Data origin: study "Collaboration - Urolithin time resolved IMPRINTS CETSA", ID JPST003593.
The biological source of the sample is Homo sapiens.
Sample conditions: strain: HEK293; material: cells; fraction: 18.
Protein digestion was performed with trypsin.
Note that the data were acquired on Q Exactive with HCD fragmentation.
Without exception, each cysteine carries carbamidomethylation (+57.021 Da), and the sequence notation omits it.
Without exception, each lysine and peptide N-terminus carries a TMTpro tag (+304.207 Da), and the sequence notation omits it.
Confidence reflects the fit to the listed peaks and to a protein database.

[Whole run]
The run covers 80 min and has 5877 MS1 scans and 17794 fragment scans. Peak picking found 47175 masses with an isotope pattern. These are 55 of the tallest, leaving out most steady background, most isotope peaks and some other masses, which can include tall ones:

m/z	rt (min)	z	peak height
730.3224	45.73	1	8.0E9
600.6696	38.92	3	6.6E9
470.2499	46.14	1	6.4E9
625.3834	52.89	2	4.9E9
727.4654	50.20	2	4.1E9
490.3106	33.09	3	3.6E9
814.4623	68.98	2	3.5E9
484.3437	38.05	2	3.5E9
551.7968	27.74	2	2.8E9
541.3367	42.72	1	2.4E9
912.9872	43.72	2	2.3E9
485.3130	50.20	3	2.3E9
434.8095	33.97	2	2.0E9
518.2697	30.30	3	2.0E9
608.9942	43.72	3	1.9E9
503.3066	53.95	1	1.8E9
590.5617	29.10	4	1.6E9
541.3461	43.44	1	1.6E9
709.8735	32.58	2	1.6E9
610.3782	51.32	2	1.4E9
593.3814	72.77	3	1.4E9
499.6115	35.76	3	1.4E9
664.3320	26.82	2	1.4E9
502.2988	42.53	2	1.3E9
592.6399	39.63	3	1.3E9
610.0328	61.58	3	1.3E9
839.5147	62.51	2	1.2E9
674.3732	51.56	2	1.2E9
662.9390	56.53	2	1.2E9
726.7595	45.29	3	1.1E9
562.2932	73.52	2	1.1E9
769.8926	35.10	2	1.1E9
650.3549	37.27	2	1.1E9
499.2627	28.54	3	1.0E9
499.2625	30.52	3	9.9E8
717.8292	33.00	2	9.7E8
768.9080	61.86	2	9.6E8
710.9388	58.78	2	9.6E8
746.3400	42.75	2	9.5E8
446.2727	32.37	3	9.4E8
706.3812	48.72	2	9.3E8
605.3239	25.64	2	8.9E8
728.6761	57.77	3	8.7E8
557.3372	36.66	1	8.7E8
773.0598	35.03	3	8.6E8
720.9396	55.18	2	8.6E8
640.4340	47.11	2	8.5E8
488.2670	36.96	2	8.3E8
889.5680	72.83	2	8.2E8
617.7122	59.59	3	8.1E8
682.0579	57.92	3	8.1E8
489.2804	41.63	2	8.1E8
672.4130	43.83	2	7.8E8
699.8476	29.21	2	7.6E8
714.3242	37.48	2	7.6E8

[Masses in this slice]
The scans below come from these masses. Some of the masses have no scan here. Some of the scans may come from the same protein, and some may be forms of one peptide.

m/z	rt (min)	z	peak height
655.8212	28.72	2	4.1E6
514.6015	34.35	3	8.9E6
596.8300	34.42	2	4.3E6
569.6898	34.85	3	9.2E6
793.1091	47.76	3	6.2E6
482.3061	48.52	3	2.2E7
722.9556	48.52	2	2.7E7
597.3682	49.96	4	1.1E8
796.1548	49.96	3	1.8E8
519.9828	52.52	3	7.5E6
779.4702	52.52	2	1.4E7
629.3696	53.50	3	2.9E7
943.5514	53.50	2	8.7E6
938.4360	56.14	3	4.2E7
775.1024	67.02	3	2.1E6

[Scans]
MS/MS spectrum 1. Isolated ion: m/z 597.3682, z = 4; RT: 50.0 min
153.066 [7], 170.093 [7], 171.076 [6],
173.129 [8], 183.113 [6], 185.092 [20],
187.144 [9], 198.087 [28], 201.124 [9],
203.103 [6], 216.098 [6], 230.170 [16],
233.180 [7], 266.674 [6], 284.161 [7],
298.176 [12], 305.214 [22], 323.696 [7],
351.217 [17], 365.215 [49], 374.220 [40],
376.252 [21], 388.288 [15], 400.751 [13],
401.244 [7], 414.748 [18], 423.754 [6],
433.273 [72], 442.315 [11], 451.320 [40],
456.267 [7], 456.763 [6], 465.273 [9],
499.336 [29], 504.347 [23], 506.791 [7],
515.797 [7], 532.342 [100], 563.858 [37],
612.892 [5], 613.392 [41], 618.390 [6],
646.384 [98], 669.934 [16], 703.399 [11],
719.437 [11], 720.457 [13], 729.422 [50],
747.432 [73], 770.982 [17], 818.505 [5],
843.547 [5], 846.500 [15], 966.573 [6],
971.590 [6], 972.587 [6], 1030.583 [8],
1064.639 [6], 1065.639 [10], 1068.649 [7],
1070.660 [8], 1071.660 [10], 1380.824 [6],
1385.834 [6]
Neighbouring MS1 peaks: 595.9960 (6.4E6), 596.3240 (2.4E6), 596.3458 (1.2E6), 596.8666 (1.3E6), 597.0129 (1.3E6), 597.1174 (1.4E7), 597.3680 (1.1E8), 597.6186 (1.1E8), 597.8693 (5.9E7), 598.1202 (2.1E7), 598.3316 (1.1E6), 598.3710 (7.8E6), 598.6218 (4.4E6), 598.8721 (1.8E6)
Ions assigned: 451.320: y1 +K | 442.315: y2 2+ +K | 499.336: y3 2+ +N | 563.858: y4 2+ +E | 613.392: y5 2+ +V | 669.934: y6 2+ +L | 720.457: y7 2+ +T | 770.982: y8 2+ +T | 376.252: b1 +A | 433.273: b2 +G | 532.342: b3 +V | 646.384: b4 +N | 747.432: b5 +T | 846.500: b6 +V | 729.422: b5-H2O | 1030.583: b8-H2O | 504.347: a3 | 618.390: a4 | 719.437: a5 | 818.505: a6 | 173.129: int(TV-CO) | 183.113: int(TV-H2O) | 185.092: int(TT-H2O) | 198.087: int(NT-H2O) | 201.124: int(TV) | 203.103: int(TT) | 216.098: int(NT) | 305.214: whole tag
Possible sequences:
#1 AGVNTVTTLVENKK 99%
From: Large ribosomal subunit protein eL8 (RPL7A, P62424)

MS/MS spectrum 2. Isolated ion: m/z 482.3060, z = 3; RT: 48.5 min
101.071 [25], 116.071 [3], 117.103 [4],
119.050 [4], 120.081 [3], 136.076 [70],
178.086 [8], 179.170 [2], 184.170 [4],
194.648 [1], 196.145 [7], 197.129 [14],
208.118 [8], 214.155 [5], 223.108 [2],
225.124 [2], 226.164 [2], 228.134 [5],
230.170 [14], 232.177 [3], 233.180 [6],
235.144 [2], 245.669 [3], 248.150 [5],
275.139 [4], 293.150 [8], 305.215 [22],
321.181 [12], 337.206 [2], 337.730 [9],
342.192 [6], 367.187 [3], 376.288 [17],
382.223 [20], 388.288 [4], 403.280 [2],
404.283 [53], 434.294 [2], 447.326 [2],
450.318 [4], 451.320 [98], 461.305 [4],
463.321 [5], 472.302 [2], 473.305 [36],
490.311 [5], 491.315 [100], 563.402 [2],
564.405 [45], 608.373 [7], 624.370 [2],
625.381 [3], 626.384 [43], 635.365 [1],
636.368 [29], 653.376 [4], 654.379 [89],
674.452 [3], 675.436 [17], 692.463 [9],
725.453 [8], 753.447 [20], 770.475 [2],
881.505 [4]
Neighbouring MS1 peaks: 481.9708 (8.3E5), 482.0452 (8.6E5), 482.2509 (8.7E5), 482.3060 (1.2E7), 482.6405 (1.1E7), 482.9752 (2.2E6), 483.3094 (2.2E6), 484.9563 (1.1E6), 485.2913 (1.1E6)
Ions assigned: 451.320: y1 +K | 226.164: y1 2+ | 564.405: y2 +L | 692.463: y3 +Q | 404.283: b1 +V | 491.315: b2 +S | 654.379: b3 +Y | 753.447: b4 +V | 881.505: b5 +Q | 434.294: y1-NH3 | 674.452: y3-H2O | 675.436: y3-NH3 | 473.305: b2-H2O | 636.368: b3-H2O | 376.288: a1 | 463.321: a2 | 626.384: a3 | 725.453: a4 | 228.134: int(VQ) | 101.071: Q immonium | 136.076: Y immonium | 305.215: whole tag
Possible sequences:
#1 VSYVQLK 98%
From: Desmoplakin (DSP, P15924)

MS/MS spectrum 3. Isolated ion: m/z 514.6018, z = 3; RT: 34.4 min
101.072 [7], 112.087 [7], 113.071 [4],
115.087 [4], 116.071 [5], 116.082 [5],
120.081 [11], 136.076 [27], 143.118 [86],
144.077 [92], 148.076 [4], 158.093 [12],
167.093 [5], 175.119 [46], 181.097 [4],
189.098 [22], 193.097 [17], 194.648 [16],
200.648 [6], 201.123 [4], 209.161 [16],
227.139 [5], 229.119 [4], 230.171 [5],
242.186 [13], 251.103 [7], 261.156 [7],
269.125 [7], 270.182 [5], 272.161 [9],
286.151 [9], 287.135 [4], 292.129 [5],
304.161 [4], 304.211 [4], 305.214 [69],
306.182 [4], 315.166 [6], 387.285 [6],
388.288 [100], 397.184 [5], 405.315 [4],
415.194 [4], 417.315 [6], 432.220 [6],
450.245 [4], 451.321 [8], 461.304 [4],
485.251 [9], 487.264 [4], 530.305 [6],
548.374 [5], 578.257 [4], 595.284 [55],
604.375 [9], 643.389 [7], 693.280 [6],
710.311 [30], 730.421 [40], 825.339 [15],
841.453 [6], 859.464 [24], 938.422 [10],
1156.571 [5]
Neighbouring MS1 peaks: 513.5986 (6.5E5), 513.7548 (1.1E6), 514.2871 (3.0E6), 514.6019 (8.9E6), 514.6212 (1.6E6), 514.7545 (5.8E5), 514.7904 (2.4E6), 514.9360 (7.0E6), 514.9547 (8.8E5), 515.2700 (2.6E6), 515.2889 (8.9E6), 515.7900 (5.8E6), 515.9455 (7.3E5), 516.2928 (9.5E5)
Ions assigned: nothing assigned
Possible sequences: none found

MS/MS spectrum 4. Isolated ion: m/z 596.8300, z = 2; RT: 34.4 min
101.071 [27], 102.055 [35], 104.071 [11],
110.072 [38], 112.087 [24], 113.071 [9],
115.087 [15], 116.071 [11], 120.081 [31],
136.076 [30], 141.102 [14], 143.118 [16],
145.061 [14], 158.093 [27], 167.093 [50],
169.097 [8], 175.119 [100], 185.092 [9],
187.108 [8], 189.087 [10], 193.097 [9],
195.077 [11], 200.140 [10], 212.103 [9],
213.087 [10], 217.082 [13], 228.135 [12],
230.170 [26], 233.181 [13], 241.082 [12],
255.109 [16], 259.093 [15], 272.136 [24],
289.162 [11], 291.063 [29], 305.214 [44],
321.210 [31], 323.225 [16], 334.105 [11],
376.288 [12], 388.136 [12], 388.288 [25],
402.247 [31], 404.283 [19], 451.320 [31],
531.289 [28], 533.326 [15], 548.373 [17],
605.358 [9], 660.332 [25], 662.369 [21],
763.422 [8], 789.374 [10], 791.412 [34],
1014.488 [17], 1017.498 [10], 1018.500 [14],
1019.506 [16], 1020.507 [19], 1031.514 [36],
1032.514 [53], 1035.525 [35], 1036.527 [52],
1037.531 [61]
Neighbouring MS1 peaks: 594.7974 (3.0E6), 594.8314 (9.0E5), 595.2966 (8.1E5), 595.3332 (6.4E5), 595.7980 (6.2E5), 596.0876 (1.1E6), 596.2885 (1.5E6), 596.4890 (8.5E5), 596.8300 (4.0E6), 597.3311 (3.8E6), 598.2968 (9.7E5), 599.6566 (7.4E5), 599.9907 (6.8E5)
Ions assigned: 175.119: y1 +R | 289.162: y2 +N | 402.247: y3 +L | 531.289: y4 +E | 660.332: y5 +E | 789.374: y6 +E | 404.283: b1 +V | 533.326: b2 +E | 662.369: b3 +E | 791.412: b4 +E | 158.093: y1-NH3 | 272.136: y2-NH3 | 376.288: a1 | 763.422: a4 | 388.136: int(EEE) | 102.055: E immonium | 112.087: R-NH3 immonium | 305.214: whole tag
Possible sequences:
#1 VEEELNR 99%
From: Desmoplakin (DSP, P15924) (or a close relative)

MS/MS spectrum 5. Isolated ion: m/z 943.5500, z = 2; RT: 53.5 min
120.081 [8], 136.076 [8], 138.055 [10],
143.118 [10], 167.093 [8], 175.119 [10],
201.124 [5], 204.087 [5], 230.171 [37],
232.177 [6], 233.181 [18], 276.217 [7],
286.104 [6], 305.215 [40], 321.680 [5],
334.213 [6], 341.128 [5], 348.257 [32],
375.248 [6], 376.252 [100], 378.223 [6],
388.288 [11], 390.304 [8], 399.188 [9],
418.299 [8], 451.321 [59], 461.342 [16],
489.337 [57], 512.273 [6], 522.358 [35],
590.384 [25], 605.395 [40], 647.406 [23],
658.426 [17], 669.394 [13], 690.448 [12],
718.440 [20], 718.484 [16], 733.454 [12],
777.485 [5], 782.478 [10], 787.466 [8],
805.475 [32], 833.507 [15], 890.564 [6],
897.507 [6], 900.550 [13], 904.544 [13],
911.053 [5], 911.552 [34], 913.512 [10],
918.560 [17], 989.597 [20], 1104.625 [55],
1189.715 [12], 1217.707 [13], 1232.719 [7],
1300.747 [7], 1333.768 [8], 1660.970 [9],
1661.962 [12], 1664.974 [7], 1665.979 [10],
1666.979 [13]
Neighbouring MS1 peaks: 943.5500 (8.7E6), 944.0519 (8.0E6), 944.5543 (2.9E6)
Ions assigned: 451.321: y1 +K | 522.358: y2 +A | 669.394: y3 +M(ox) | 782.478: y4 +I | 897.507: y5 +D | 376.252: b1 +A | 489.337: b2 +I | 590.384: b3 +T | 647.406: b4 +G | 718.440: b5 +A | 805.475: b6 +S | 918.560: b7 +L | 989.597: b8 +A | 1104.625: b9 +D | 1217.707: b10 +I | 605.395: y3-CH4SO | 718.484: y4-CH4SO | 833.507: y5-CH4SO | 904.544: y6-CH4SO | 1232.719: y10-CH4SO | 1333.768: y11-CH4SO | 787.466: b6-H2O | 900.550: b7-H2O | 1300.747: b11-CH4SO | 348.257: a1 | 461.342: a2 | 690.448: a5 | 777.485: a6 | 890.564: a7 | 1189.715: a10 | 911.552: p-CH4SO 2+ | 201.124: int(SL) | 305.215: whole tag
Possible sequences:
#1 AITGASLADIM(ox)AK 99%
From: Large ribosomal subunit protein eL24 (RPL24, P83731)

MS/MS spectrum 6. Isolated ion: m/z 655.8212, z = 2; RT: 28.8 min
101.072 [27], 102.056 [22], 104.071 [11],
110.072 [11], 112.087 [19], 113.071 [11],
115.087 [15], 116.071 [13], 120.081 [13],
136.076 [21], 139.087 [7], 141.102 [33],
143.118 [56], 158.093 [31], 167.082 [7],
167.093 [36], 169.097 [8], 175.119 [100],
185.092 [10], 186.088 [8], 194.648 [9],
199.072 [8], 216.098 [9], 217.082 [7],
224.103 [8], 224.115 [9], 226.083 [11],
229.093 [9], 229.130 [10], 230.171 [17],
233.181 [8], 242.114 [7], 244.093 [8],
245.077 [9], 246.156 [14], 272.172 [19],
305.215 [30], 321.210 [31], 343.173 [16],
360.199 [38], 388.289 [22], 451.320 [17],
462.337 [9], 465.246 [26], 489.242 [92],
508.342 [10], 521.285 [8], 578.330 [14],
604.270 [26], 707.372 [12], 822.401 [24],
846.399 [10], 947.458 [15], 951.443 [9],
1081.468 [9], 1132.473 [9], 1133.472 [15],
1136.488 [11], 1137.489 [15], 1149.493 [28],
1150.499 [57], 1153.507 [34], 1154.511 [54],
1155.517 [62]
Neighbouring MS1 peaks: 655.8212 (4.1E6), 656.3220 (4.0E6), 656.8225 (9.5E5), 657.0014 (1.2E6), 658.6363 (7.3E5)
Ions assigned: 175.119: y1 +R | 246.156: y2 +A | 360.199: y3 +N | 489.242: y4 +E | 604.270: y5 +D | 846.399: y7 +LE | 465.246: b1 +C | 578.330: b2 +L | 707.372: b3 +E | 822.401: b4 +D | 951.443: b5 +E | 158.093: y1-NH3 | 229.130: y2-NH3 | 343.173: y3-NH3 | 102.056: E immonium | 112.087: R-NH3 immonium | 305.215: whole tag
Possible sequences:
#1 CLEDENAR 99%
From: Desmoplakin (DSP, P15924)

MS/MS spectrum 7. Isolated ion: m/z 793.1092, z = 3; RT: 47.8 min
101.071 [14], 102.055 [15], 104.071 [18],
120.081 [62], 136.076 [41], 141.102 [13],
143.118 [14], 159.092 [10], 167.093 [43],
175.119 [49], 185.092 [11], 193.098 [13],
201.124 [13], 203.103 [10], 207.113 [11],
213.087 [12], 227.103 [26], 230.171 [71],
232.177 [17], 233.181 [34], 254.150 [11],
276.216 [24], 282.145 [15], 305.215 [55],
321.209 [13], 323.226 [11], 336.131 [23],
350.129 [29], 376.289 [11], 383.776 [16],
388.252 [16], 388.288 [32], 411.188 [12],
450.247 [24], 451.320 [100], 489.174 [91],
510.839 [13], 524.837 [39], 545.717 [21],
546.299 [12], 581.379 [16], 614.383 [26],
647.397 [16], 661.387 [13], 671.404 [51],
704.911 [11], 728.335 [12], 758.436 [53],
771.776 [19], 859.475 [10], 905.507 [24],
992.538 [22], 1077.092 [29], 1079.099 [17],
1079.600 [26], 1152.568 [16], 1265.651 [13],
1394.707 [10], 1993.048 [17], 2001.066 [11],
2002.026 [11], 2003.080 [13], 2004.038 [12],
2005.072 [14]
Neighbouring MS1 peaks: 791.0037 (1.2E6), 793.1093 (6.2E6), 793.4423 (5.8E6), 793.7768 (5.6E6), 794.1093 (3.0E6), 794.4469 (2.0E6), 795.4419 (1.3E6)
Ions assigned: 451.320: y1 +K | 614.383: y2 +Y | 671.404: y3 +G | 758.436: y4 +S | 905.507: y5 +F | 992.538: y6 +S | 1152.568: y7 +C | 1265.651: y8 +L | 1394.707: y9 +E | 771.776: p-CH4SO 3+ | 102.055: E immonium | 120.081: F immonium | 136.076: Y immonium | 305.215: whole tag
Possible sequences:
#1 M(ox)KVELCSFSGYK 99%
From: Large ribosomal subunit protein eL24 (RPL24, P83731)

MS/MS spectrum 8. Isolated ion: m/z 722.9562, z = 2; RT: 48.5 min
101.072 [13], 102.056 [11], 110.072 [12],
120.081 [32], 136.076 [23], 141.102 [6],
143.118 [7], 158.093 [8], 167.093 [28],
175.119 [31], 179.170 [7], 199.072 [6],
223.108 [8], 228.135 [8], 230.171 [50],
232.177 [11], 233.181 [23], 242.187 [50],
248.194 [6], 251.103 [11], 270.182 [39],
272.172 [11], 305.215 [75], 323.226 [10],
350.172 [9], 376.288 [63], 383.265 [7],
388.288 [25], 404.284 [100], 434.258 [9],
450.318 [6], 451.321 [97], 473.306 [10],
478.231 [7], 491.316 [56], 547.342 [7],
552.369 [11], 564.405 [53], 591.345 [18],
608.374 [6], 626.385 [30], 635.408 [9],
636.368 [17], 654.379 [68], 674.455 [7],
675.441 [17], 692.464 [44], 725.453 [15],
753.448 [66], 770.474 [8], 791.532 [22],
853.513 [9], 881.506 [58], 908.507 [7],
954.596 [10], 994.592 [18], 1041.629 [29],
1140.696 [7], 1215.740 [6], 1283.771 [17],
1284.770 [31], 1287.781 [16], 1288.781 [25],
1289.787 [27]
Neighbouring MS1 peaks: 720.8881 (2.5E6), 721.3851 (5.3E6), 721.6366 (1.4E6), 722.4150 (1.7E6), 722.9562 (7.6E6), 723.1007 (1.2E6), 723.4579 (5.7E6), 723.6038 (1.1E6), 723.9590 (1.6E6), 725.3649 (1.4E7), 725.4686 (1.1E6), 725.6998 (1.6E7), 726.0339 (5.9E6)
The same neutral mass as scan 2, in a different charge state and at about the same time. Shared peaks include scan 2's b1, b2, b3, b4, b5, y1, y2 and y3.
Ions assigned: 451.321: y1 +K | 564.405: y2 +L | 692.464: y3 +Q | 791.532: y4 +V | 954.596: y5 +Y | 1041.629: y6 +S | 404.284: b1 +V | 491.316: b2 +S | 654.379: b3 +Y | 753.448: b4 +V | 881.506: b5 +Q | 994.592: b6 +L | 674.455: y3-H2O | 675.441: y3-NH3 | 473.306: b2-H2O | 636.368: b3-H2O | 376.288: a1 | 626.385: a3 | 725.453: a4 | 853.513: a5 | 223.108: int(SY-CO) | 228.135: int(VQ) | 251.103: int(SY) | 350.172: int(SYV) | 478.231: int(SYVQ) | 101.072: Q immonium | 136.076: Y immonium | 305.215: whole tag
Possible sequences:
#1 VSYVQLK 99%
From: Desmoplakin (DSP, P15924)

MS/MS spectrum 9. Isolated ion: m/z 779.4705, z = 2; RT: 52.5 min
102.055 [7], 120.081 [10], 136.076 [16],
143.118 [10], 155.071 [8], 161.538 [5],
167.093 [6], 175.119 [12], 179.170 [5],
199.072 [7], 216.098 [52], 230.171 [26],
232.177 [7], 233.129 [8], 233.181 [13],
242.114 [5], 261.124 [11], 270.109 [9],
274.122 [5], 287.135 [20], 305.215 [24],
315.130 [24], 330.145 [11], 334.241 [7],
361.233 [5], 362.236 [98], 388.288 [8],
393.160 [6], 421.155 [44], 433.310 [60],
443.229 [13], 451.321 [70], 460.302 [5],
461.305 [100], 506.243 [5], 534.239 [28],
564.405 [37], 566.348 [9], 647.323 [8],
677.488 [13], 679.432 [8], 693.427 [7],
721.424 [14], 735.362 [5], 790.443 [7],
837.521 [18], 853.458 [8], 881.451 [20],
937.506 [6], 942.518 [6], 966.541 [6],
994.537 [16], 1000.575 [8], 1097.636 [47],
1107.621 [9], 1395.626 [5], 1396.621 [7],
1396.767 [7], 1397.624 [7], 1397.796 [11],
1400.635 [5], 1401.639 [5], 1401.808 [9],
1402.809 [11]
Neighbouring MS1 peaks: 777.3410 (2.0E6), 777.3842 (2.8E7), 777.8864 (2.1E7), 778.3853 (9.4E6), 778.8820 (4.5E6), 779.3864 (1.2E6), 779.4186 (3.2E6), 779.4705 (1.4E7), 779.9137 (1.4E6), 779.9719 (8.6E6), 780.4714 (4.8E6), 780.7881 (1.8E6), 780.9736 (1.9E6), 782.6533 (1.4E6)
Ions assigned: 451.321: y1 +K | 564.405: y2 +I | 677.488: y3 +I | 837.521: y4 +C | 1000.575: y5 +Y | 1097.636: y6 +P | 362.236: b1 +G | 461.305: b2 +V | 721.424: b4 +PY | 881.451: b5 +C | 994.537: b6 +I | 1107.621: b7 +I | 334.241: a1 | 433.310: a2 | 693.427: a4 | 853.458: a5 | 966.541: a6 | 233.129: int(PY-CO) | 261.124: int(PY) | 274.122: int(CI) | 421.155: int(PYC) | 534.239: int(PYCI) | 647.323: int(PYCII) | 136.076: Y immonium | 305.215: whole tag
Possible sequences:
#1 GVPYCIIK 99%
From: Large ribosomal subunit protein eL8 (RPL7A, P62424)

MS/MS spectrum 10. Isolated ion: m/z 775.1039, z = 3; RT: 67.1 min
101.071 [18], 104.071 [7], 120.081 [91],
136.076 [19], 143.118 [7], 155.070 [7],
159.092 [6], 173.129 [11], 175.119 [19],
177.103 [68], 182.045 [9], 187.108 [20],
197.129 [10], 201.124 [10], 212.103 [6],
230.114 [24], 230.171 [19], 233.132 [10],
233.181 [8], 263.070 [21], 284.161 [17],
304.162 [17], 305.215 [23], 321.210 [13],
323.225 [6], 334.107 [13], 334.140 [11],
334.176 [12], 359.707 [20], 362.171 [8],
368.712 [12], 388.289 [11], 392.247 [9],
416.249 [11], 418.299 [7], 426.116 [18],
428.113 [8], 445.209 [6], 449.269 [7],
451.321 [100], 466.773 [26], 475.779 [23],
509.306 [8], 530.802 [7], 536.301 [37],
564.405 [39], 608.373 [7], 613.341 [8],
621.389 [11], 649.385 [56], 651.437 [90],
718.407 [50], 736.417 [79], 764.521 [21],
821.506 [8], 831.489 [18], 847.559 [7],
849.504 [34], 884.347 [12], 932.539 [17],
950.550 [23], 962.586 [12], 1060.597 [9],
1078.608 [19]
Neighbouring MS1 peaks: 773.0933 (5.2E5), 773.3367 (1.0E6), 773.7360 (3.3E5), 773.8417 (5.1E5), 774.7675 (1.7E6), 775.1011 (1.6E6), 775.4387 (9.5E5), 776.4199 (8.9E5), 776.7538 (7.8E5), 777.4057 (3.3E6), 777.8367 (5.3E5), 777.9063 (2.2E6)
Ions assigned: 451.321: y1 +K | 564.405: y2 +L | 651.437: y3 +S | 764.521: y4 +I | 392.247: b1 +S | 449.269: b2 +G | 536.301: b3 +S | 649.385: b4 +L | 736.417: b5 +S | 849.504: b6 +L | 950.550: b7 +T | 1078.608: b8 +Q | 847.559: y5-CH4SO | 962.586: y6-CH4SO | 718.407: b5-H2O | 831.489: b6-H2O | 932.539: b7-H2O | 1060.597: b8-H2O | 621.389: a4 | 821.506: a6 | 173.129: int(SL-CO) | 201.124: int(SL) | 212.103: int(TQ-H2O) | 230.114: int(TQ) | 263.070: int(DM(ox)) | 334.107: int(ADM(ox)) | 334.140: int(FAD) | 101.071: Q immonium | 120.081: F immonium | 305.215: whole tag
Possible sequences:
#1 SGSLSLTQFADM(ox)ISLK as its M+1 isotope 99%
From: Desmoplakin (DSP, P15924)

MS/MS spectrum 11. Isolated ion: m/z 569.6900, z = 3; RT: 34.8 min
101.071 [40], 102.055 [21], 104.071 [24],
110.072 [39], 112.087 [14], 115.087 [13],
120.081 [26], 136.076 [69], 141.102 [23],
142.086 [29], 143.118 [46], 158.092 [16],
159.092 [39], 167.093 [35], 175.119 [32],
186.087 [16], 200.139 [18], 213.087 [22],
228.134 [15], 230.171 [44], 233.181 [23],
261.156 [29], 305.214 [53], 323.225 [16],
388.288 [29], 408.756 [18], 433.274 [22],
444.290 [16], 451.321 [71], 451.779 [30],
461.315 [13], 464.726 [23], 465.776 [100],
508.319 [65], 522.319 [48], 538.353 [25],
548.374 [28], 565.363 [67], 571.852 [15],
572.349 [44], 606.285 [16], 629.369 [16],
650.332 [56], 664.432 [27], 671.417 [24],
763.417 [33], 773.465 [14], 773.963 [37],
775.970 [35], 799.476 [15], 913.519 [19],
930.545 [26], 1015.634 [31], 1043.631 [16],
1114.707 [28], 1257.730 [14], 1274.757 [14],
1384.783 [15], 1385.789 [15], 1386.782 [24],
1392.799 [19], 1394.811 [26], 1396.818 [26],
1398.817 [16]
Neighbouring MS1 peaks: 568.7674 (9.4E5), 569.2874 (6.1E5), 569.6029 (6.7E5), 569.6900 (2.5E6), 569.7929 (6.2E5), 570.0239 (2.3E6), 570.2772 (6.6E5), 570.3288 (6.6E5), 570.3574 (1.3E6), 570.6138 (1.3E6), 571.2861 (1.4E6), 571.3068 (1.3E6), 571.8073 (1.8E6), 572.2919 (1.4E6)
Ions assigned: 451.321: y1 +K | 565.363: y2 +N | 664.432: y3 +V | 461.315: b1 +R | 408.756: b4 2+ +QVQ | 930.545: b5 +N | 465.776: b5 2+ | 1043.631: b6 +L | 522.319: b6 2+ | 571.852: b7 2+ +V | 572.349: b2-NH3 | 671.417: b3-NH3 | 799.476: b4-NH3 | 913.519: b5-NH3 | 1015.634: a6 | 101.071: Q immonium | 112.087: R-NH3 immonium | 305.214: whole tag
Possible sequences:
#1 RQVQNLVNK 99%
From: Desmoplakin (DSP, P15924)

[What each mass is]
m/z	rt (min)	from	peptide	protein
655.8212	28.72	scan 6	CLEDENAR	DSP
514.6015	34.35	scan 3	unknown	-
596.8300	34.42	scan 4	VEEELNR	DSP (or a close relative)
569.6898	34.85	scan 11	RQVQNLVNK	DSP
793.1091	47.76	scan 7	M(ox)KVELCSFSGYK	RPL24
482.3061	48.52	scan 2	VSYVQLK	DSP
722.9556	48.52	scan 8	VSYVQLK	DSP
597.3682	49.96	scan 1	AGVNTVTTLVENKK	RPL7A
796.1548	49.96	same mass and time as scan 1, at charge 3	AGVNTVTTLVENKK	RPL7A
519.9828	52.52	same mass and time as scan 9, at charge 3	GVPYCIIK	RPL7A
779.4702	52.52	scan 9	GVPYCIIK	RPL7A
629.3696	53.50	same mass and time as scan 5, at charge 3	AITGASLADIM(ox)AK	RPL24
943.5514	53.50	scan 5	AITGASLADIM(ox)AK	RPL24
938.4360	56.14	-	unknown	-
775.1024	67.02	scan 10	SGSLSLTQFADM(ox)ISLK as its M+1 isotope	DSP

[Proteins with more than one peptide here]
- Scans 1 and 9: 2 peptides of Large ribosomal subunit protein eL8 (RPL7A, P62424). These scans cover residues 138-151 and 178-185 of its 266 residues.
- Scans 2, 4, 6, 8, 10 and 11: 5 peptides of Desmoplakin (DSP, P15924). These scans cover residues 433-441, 1499-1506, 1573-1579, 2181-2187 and 2549-2564 of its 2871 residues. 1 of the peptides could also come from a close relative.
- Scans 5 and 7: 2 peptides of Large ribosomal subunit protein eL24 (RPL24, P83731). These scans cover residues 1-12 and 81-93 of its 157 residues.